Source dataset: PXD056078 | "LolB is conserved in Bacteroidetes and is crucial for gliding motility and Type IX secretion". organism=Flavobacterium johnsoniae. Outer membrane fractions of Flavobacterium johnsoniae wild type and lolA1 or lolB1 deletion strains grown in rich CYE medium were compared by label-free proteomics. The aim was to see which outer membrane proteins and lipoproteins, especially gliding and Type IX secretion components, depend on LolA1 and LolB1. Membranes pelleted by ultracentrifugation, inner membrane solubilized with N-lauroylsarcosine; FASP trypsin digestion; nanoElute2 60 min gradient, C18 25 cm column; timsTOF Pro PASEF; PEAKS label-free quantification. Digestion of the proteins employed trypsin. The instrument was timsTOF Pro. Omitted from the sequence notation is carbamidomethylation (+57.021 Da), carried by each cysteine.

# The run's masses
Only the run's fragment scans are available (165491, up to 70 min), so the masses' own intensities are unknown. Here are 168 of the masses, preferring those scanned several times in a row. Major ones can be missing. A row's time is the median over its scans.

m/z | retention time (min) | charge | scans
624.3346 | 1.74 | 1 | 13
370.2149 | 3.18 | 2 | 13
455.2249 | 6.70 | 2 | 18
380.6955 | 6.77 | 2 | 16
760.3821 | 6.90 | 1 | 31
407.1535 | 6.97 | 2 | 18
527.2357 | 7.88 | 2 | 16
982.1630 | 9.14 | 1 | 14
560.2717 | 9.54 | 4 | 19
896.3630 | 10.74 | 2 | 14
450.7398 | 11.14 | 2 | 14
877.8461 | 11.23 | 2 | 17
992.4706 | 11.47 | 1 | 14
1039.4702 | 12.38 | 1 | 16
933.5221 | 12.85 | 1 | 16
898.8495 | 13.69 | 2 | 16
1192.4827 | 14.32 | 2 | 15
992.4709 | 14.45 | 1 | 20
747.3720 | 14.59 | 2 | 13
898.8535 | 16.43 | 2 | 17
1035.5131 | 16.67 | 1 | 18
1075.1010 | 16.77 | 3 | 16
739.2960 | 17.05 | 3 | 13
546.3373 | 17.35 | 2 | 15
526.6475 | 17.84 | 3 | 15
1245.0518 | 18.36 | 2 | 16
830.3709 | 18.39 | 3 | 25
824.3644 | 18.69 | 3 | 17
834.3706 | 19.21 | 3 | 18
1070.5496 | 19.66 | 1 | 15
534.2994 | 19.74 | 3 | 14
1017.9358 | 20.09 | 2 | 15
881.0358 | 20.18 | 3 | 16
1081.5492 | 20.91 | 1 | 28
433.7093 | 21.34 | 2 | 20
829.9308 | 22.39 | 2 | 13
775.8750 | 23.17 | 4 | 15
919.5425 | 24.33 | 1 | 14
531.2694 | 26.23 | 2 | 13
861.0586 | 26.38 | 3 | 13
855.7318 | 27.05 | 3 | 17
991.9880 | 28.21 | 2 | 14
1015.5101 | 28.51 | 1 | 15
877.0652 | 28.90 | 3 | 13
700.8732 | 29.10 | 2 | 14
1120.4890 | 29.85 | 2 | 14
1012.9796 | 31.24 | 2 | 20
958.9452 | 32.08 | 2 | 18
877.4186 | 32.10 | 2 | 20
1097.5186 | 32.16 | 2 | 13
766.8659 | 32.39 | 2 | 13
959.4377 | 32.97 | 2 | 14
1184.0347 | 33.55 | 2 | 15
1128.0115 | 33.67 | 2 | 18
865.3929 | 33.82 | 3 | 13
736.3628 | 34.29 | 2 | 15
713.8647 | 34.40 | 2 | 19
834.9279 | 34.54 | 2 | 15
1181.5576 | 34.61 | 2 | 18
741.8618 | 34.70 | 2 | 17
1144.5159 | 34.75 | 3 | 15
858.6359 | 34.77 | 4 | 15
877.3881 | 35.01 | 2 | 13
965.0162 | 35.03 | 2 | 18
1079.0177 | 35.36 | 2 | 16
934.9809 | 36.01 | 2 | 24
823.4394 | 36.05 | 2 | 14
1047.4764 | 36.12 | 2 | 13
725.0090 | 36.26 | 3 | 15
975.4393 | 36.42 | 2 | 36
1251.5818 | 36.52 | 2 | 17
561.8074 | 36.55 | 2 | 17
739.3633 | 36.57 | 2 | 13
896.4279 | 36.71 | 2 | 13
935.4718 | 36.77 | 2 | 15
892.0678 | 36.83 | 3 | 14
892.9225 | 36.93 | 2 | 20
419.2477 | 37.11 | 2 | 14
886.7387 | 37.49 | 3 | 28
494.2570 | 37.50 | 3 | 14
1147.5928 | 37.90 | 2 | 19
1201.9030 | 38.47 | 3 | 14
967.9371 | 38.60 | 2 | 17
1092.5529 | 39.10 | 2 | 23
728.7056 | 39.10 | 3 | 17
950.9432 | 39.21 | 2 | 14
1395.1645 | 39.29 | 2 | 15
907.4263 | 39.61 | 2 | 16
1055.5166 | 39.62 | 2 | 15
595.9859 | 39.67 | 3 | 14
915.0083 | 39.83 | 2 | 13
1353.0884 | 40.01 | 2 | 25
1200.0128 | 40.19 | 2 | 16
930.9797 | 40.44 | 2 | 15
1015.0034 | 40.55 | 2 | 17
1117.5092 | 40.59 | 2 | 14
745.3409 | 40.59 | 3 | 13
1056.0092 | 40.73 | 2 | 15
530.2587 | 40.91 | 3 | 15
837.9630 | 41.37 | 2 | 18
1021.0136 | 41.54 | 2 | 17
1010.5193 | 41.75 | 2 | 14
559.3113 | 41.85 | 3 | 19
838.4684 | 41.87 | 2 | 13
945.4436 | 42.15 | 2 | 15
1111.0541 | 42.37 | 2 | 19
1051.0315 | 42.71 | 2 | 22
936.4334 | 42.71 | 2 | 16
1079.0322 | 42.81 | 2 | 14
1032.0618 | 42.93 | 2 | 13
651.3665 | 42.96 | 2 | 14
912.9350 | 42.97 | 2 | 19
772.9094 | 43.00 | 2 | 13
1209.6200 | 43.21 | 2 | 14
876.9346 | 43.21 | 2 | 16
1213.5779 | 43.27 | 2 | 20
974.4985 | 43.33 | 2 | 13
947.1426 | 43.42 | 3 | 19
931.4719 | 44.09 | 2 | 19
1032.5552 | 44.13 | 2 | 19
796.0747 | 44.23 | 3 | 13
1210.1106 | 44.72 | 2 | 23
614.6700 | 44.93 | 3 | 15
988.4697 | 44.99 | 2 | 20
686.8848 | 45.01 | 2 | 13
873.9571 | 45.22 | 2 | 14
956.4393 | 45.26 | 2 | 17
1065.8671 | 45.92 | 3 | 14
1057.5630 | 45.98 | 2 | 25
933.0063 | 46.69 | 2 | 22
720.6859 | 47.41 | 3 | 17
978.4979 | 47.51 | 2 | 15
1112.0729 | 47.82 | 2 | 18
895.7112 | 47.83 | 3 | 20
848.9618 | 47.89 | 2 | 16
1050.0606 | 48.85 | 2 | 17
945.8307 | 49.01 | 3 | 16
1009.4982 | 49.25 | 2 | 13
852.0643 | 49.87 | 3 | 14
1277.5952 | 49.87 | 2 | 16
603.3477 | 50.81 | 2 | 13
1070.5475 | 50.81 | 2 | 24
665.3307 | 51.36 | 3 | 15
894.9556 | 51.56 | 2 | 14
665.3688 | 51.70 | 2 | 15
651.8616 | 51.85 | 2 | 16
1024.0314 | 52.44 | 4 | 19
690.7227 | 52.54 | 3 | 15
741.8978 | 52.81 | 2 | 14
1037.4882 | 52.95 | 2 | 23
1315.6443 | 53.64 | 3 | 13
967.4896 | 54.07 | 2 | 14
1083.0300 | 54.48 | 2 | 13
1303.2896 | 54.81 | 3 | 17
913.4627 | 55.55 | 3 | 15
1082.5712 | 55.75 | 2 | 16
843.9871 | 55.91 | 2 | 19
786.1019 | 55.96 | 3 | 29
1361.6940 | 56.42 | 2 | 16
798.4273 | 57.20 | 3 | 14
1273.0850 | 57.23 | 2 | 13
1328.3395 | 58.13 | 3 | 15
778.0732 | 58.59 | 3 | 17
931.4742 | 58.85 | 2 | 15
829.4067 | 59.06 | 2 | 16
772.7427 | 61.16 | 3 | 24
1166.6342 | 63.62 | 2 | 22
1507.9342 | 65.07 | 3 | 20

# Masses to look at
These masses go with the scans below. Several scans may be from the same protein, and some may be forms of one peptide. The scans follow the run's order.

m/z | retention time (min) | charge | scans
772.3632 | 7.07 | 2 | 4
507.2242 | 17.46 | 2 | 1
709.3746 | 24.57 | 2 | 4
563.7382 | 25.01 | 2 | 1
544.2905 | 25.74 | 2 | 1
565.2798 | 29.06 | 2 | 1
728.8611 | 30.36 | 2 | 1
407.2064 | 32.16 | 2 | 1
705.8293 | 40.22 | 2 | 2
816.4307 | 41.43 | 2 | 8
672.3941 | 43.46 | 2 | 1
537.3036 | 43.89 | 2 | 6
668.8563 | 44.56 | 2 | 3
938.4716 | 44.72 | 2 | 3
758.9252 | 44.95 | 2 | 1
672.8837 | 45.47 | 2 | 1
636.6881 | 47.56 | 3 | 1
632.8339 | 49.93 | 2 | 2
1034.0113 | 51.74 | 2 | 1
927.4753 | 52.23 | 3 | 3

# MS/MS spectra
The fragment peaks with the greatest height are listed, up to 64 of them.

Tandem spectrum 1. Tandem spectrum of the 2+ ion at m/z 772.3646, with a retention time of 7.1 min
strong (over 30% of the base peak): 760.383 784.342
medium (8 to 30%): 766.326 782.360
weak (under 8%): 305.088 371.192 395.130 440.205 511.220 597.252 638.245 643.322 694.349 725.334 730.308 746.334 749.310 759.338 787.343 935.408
Match: unassigned

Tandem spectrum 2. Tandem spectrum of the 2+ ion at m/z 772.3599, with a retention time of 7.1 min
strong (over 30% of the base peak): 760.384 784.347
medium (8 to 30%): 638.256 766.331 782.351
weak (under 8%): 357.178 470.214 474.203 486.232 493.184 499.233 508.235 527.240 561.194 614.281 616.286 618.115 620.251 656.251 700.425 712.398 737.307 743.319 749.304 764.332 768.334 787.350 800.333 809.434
Match: unidentified

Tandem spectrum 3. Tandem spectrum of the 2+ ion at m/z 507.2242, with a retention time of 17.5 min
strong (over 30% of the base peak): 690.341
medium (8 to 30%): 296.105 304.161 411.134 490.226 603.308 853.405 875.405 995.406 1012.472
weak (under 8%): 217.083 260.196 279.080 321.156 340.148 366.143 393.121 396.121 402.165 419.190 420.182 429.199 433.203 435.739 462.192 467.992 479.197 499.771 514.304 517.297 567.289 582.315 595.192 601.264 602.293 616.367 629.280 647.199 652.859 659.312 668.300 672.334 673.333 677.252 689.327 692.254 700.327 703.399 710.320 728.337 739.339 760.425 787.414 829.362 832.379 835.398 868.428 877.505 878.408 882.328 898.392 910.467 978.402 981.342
Match: CYSIADER
P(correct): 0.99
Interpreted peaks:
296.105  a2
304.161  y2
393.121  b3-18
402.165  y3-17
411.134  b3
419.190  y3
429.199  int(IADE)
490.226  y4
603.308  y5
672.334  y6-18
690.341  y6
835.398  y7-18
853.405  y7

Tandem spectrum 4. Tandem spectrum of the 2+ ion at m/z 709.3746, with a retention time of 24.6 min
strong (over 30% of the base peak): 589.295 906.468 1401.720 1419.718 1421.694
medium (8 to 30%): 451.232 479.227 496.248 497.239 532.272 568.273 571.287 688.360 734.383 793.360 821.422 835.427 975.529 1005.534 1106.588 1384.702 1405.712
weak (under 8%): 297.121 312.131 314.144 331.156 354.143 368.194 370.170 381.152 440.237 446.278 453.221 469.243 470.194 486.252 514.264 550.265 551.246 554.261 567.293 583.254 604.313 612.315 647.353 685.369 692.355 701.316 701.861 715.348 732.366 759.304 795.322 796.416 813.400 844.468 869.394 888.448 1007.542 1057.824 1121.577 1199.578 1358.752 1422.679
Match: NSQLQISNSSAIR
P(correct): 0.90
Interpreted peaks:
312.131  b3-18
446.278  y4
554.261  b5-17
571.287  b5
647.353  y6
734.383  y7
975.529  y9

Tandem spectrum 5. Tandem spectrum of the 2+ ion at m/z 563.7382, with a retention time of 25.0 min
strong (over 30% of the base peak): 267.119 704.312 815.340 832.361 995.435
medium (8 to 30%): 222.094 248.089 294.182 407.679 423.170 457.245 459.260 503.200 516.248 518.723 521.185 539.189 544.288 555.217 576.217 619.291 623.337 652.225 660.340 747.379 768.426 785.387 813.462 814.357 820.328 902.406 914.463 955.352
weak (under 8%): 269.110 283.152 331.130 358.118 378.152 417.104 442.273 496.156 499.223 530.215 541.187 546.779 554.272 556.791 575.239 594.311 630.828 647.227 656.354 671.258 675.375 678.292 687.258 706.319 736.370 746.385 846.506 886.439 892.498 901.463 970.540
Match: MYQCSYFK
P(correct): 0.99
Interpreted peaks:
267.119  a2
294.182  y2
407.679  y6-18^2
423.170  b3
457.245  y3
539.189  int(YQCS)
555.217  parent-17^2
652.225  b5-18
704.312  y5
814.357  y6-18
815.340  y6-17
832.361  y6
995.435  y7

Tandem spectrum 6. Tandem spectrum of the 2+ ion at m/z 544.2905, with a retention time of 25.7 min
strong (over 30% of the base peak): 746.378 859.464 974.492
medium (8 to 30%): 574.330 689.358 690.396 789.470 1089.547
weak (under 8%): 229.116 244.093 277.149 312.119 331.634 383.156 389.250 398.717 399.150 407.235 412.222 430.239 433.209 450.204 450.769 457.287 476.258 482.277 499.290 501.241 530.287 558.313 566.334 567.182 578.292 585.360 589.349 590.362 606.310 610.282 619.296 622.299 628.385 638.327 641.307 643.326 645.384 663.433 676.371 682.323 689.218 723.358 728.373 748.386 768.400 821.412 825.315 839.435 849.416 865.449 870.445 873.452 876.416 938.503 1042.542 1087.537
Match: IDIGDGQTIR
P(correct): 0.99
Interpreted peaks:
229.116  b2
389.250  y3
430.239  y8^2
574.330  y5
689.358  y6
728.373  y7-18
746.378  y7
859.464  y8
974.492  y9

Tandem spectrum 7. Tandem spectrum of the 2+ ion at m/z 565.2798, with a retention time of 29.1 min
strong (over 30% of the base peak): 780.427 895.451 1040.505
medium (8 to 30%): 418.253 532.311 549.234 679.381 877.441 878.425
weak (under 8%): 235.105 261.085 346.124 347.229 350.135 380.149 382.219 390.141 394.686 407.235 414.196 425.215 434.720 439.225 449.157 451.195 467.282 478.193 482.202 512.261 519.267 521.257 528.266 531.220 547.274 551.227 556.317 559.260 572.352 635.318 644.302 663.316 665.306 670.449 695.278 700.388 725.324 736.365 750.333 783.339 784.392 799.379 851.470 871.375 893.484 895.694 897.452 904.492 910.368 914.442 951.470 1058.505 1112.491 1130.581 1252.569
Match: AYDTFNALSK
P(correct): 0.99
Interpreted peaks:
235.105  b2
347.229  y3
350.135  b3
439.225  y8-18^2
478.193  int(DTFN)
521.257  y9-17^2
532.311  y5
679.381  y6
695.278  b6-17
780.427  y7
783.339  b7
877.441  y8-18
878.425  y8-17
895.451  y8
1040.505  y9-18
1058.505  y9

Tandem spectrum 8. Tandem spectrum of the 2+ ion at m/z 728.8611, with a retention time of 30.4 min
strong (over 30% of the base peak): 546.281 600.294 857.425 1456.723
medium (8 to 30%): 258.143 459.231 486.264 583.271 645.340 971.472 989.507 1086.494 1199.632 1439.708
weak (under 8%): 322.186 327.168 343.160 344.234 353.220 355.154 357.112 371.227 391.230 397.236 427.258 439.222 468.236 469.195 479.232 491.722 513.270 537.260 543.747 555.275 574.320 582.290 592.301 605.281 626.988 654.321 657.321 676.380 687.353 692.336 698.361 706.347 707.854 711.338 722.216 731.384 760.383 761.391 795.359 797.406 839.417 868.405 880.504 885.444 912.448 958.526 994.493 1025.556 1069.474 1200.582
Match: SGLIDNPDVSHFR
P(correct): 0.99
Interpreted peaks:
258.143  b3
322.186  y2
343.160  int(IDN)
353.220  b4-18
371.227  b4
468.236  b5-18
486.264  b5
543.747  y9^2
546.281  y4
582.290  b6-18
583.271  b6-17
600.294  b6
645.340  y5
760.383  y6
795.359  b8-17
839.417  y7-18
857.425  y7
971.472  y8
1069.474  y9-17
1086.494  y9
1456.723  parent

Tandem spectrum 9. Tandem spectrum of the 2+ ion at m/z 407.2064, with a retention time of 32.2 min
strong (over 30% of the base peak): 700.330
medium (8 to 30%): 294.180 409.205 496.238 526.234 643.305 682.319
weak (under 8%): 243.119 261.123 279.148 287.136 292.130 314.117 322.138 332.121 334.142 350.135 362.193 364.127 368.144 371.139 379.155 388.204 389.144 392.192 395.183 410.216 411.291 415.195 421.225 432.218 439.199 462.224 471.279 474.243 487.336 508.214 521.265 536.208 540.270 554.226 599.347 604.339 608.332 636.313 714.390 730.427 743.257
Match: IGFSDFK
P(correct): 0.90
Interpreted peaks:
292.130  int(GFS)
294.180  y2
332.121  int(FSD-18)
350.135  int(FSD)
409.205  y3
496.238  y4
643.305  y5
682.319  y6-18
700.330  y6

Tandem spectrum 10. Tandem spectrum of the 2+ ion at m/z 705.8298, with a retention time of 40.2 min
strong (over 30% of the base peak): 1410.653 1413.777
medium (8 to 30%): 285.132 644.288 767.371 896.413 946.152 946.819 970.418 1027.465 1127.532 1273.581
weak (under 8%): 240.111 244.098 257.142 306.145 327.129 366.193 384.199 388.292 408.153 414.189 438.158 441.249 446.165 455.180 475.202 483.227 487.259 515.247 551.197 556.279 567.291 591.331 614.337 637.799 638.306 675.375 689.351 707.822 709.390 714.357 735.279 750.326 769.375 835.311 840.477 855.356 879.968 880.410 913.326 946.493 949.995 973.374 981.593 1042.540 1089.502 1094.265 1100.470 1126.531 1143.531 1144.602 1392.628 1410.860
Match: HFVMEPNDFFK
P(correct): 0.99
Interpreted peaks:
257.142  a2
285.132  b2
327.129  int(PND)
366.193  b3-18
384.199  b3
441.249  y3
515.247  b4
556.279  y4
644.288  b5
767.371  y6
896.413  y7
970.418  b8
1027.465  y8
1100.470  b9-17
1126.531  y9
1273.581  y10
1410.653  parent

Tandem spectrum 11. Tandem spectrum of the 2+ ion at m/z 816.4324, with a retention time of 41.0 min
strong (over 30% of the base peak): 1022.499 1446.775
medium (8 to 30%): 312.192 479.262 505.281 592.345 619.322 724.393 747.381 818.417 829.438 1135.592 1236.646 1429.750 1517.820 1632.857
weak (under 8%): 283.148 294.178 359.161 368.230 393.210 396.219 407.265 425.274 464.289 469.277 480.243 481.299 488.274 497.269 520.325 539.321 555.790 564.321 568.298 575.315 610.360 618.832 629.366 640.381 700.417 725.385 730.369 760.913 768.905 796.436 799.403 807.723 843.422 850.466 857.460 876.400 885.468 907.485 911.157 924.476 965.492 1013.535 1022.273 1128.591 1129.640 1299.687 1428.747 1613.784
Match: NAPLTIGFAQNPNFK
P(correct): 0.99
Interpreted peaks:
294.178  y2
312.192  int(PLT)
368.230  a4
396.219  b4
425.274  int(PLTI)
469.277  a5
479.262  b5-18
480.243  b5-17
497.269  b5
505.281  y4
568.298  y10^2
592.345  b6-18
610.360  b6
618.832  y11^2
619.322  y5
629.366  int(PLTIGF)
747.381  y6
796.436  b8-18
818.417  y7
885.468  b9
965.492  y8
1013.535  b10
1022.499  y9
1135.592  y10
1236.646  y11
1428.747  y13-18
1429.750  y13-17
1446.775  y13
1517.820  y14

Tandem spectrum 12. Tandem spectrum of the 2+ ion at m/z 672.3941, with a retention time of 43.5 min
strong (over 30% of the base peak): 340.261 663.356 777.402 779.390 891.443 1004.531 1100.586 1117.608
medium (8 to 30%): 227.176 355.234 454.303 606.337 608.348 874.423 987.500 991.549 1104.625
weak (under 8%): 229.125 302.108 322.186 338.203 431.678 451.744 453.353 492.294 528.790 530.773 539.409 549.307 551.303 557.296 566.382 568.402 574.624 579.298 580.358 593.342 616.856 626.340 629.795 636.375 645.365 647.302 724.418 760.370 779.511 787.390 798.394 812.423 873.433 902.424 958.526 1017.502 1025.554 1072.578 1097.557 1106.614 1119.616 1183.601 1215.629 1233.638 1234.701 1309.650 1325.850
Match: IILINNGGGGIFR
P(correct): 0.99
Interpreted peaks:
227.176  b2
322.186  y2
340.261  b3
492.294  y4
606.337  y6
663.356  y7
760.370  y8-17
777.402  y8
874.423  y9-17
891.443  y9
987.500  y10-17
1004.531  y10
1100.586  y11-17
1117.608  y11
Probably co-isolated: IQIVLPSYADVK (2+), giving b3 355.234, b4 454.303, y7 779.390, y9 991.549, y10 1104.625

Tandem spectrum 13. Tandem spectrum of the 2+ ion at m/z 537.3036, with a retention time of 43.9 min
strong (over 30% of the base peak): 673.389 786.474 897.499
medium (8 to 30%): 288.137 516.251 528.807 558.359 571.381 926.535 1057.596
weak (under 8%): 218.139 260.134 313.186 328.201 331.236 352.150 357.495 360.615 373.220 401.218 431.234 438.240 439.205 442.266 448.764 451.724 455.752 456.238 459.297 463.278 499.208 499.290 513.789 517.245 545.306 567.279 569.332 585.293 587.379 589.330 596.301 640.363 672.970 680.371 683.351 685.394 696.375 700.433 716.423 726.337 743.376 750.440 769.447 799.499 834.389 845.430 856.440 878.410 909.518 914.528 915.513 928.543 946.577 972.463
Match: unassigned

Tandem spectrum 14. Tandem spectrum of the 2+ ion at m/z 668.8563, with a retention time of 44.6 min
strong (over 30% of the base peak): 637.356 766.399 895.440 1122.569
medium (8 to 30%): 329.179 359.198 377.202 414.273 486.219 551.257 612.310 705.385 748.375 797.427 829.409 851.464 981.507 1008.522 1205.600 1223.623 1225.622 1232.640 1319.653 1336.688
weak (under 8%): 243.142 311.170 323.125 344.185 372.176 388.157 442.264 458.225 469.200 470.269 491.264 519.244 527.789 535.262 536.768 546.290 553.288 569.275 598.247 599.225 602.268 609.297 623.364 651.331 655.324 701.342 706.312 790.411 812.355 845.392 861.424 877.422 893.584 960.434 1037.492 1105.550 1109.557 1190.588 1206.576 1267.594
Match: ITNLEEFLETK
P(correct): 0.99
Interpreted peaks:
311.170  b3-18
329.179  b3
359.198  y3-18
372.176  int(LEE)
377.202  y3
414.273  a4
442.264  b4
458.225  int(TNLE)
486.219  int(NLEE)
519.244  int(LEEF)
553.288  b5-18
612.310  y10^2
637.356  y5
748.375  y6-18
766.399  y6
829.409  b7-18
877.422  y7-18
895.440  y7
1008.522  y8
1105.550  y9-17
1122.569  y9
1190.588  b10
1205.600  y10-18
1206.576  y10-17
1223.623  y10
1336.688  parent

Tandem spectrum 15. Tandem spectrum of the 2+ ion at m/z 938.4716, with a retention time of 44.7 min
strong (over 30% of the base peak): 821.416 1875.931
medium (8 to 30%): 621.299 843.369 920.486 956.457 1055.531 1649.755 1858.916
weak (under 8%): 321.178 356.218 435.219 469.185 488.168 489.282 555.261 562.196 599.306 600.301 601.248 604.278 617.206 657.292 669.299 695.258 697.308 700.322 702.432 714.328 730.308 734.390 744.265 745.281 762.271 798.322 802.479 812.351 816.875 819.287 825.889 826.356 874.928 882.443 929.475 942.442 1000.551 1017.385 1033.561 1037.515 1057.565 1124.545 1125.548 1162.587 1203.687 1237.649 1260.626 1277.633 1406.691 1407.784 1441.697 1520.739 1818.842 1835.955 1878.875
Match: IIENEDEIVSIWNSSK
P(correct): 0.99
Interpreted peaks:
321.178  y3
356.218  b3
435.219  y4
599.306  b5
604.278  y5-17
621.299  y5
697.308  b6-17
714.328  b6
734.390  y6
816.875  y14-17^2
821.416  y7
826.356  b7-17
843.369  b7
920.486  y8
929.475  parent-18^2
956.457  b8
1033.561  y9
1037.515  b9-18
1055.531  b9
1124.545  b10-18
1125.548  b10-17
1162.587  y10
1237.649  b11-18
1260.626  y11-17
1277.633  y11
1406.691  y12
1441.697  b12
1520.739  y13
1649.755  y14
1875.931  parent

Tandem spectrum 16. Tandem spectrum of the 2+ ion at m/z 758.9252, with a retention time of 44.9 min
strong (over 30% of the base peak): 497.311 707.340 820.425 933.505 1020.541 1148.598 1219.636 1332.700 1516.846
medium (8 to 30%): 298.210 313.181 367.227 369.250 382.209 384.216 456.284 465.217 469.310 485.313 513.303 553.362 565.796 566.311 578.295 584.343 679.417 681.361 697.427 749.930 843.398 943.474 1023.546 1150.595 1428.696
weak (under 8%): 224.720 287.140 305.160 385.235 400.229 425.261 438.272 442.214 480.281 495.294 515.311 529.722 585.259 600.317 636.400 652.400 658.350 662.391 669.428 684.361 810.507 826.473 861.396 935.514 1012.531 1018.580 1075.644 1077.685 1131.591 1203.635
Match: IALAQSIIEICSAK
P(correct): 0.99
Interpreted peaks:
298.210  b3
369.250  b4
465.217  y4
469.310  a5
480.281  b5-17
497.311  b5
565.796  y10-18^2
578.295  y5
584.343  b6
658.350  y12-17^2
669.428  a7
679.417  b7-18
697.427  b7
707.340  y6
749.930  parent-18^2
810.507  b8
820.425  y7
933.505  y8
1020.541  y9
1131.591  y10-17
1148.598  y10
1219.636  y11
1332.700  y12
1516.846  parent

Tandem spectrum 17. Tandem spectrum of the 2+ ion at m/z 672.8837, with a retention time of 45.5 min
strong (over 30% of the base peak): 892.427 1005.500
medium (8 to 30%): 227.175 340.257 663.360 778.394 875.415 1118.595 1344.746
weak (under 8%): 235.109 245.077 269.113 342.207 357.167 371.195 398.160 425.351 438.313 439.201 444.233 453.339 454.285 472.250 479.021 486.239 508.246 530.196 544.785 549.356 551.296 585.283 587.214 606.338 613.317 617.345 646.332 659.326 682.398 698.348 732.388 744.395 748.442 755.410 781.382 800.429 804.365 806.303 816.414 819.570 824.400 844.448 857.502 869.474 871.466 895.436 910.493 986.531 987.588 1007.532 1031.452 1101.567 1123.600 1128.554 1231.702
Compared with scan 12, this peptide measures about 0.98 Da heavier. Recurring here: scan 12's b2, b3, y6 and y7. Moved by the same mass: scan 12's y8 to 778.394, y9 to 892.427, y10 to 1005.500, y11 to 1118.595.
Match: IILINN[Deamidated]GGGGIFR
P(correct): 0.99
Interpreted peaks:
227.175  b2
340.257  b3
425.351  a4
453.339  b4
551.296  y11-17^2
606.338  y6
646.332  y7-17
663.360  y7
778.394  y8
875.415  y9-17
892.427  y9
910.493  b10
1005.500  y10
1101.567  y11-17
1118.595  y11
1231.702  y12

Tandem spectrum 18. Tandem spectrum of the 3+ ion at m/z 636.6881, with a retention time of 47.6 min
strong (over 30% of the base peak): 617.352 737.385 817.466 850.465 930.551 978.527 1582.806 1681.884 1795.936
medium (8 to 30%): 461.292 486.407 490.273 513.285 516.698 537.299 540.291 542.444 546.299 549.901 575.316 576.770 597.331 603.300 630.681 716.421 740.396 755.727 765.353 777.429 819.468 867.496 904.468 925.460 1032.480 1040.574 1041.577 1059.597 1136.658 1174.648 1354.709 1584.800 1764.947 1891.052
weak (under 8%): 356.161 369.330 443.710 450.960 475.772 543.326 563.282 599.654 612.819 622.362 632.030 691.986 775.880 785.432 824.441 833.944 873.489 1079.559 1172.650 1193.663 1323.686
Match: KPIGPEDIQLTVDLIEK
P(correct): 0.90
Interpreted peaks:
537.299  b10-18^2
617.352  y5
622.362  b6
716.421  y6
737.385  b7
785.432  y14^2
817.466  y7
850.465  b8
930.551  y8
978.527  b9
1041.577  y9-17
1174.648  b11-18

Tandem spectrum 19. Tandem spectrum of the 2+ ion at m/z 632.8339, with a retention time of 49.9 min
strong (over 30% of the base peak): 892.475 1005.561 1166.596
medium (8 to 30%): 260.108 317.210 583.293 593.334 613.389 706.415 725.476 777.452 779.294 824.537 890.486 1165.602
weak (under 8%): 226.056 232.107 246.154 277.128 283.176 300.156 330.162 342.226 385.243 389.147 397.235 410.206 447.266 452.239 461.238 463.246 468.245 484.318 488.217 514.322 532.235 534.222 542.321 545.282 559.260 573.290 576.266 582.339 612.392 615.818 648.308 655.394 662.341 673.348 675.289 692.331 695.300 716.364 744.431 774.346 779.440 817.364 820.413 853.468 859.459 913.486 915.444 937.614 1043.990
Match: VCLDAIFEAVK
P(correct): 0.99
Interpreted peaks:
232.107  a2
260.108  b2
300.156  int(LDA)
389.147  int(CLD)
461.238  int(AIFE)
488.217  b4
559.260  b5
583.293  y10^2
593.334  y5
706.415  y6
777.452  y7
892.475  y8
1005.561  y9
1165.602  y10

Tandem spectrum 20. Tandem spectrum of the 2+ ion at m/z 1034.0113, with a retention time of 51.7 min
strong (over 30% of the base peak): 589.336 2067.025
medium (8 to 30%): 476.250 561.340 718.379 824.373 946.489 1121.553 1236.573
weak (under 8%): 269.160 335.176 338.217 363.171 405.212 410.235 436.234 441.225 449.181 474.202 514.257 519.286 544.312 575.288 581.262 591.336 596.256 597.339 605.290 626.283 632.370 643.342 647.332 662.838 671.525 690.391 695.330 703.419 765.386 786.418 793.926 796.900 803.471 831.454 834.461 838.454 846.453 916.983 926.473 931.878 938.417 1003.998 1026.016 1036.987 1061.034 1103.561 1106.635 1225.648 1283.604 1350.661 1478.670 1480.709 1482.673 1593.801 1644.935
Match: YAQLIEIDPSIEVFCNR
P(correct): 0.99
Interpreted peaks:
335.176  a3
363.171  b3
476.250  b4
561.340  a5
589.336  b5
596.256  y4
695.330  y5
718.379  b6
803.471  a7
824.373  y6
831.454  b7
946.489  b8
1121.553  y9
1225.648  b11-18
1236.573  y10
2067.025  parent

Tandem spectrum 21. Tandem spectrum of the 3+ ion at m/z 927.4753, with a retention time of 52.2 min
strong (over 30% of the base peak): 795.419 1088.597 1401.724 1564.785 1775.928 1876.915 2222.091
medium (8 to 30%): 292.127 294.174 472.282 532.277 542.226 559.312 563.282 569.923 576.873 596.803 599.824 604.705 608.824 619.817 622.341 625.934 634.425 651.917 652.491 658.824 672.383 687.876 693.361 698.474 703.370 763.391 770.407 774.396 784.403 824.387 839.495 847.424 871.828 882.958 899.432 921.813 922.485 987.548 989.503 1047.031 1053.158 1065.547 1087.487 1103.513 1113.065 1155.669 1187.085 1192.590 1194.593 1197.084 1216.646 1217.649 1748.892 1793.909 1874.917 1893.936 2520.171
Match: GPVHINAPFEEPLYQTVSELSVEPK
P(correct): 0.90
Interpreted peaks:
472.282  y4
559.312  y5
599.824  y11-18^2
608.824  y11^2
672.383  y6
784.403  y7-17
795.419  y14^2
921.813  parent-17^3
987.548  y9
989.503  y17-17^2
1088.597  y10
1187.085  y21-17^2
1216.646  y11
1217.649  y11+i
1401.724  b13
1564.785  b14
1793.909  b16
1874.917  b17-18
2222.091  b20

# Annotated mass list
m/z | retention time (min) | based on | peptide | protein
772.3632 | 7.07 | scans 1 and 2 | no label | -
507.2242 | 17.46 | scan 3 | CYSIADER | menD
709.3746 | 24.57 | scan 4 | NSQLQISNSSAIR | menD
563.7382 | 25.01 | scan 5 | MYQCSYFK | menD
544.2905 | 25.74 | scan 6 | IDIGDGQTIR | menD
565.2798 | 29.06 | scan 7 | AYDTFNALSK | menD
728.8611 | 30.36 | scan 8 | SGLIDNPDVSHFR | ctaA
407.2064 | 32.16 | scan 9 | IGFSDFK | menD
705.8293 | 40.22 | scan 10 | HFVMEPNDFFK | menD
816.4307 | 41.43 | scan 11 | NAPLTIGFAQNPNFK | menD
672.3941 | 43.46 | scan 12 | IILINNGGGGIFR | menD
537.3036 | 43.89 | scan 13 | no label | -
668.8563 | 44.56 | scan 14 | ITNLEEFLETK | menD
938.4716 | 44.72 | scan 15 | IIENEDEIVSIWNSSK | menD
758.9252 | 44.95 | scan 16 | IALAQSIIEICSAK | menD
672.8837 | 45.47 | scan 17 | IILINN[Deamidated]GGGGIFR | menD
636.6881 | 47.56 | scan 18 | KPIGPEDIQLTVDLIEK | Glucosamine-6-phosphate deaminase (A5FHB8)
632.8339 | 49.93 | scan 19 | VCLDAIFEAVK | Glucosamine-6-phosphate deaminase (A5FHB8)
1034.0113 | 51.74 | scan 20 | YAQLIEIDPSIEVFCNR | menD
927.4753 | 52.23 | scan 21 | GPVHINAPFEEPLYQTVSELSVEPK | menD

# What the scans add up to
- Scans 3, 4, 5, 6, 7, 9, 10, 11, 12, 14, 15, 16, 17, 20 and 21: 14 peptides of 2-succinyl-5-enolpyruvyl-6-hydroxy-3-cyclohexene-1-carboxylate synthase (menD, A5FG67). These scans cover residues 6-19, 32-54, 110-119, 158-209, 309-329, 364-370, 382-411, 461-473 and 502-509 of its 554 residues.
- Scans 18 and 19: 2 peptides of Glucosamine-6-phosphate deaminase (Fjoh_2381, A5FHB8). These scans cover residues 495-511 and 532-542 of its 642 residues.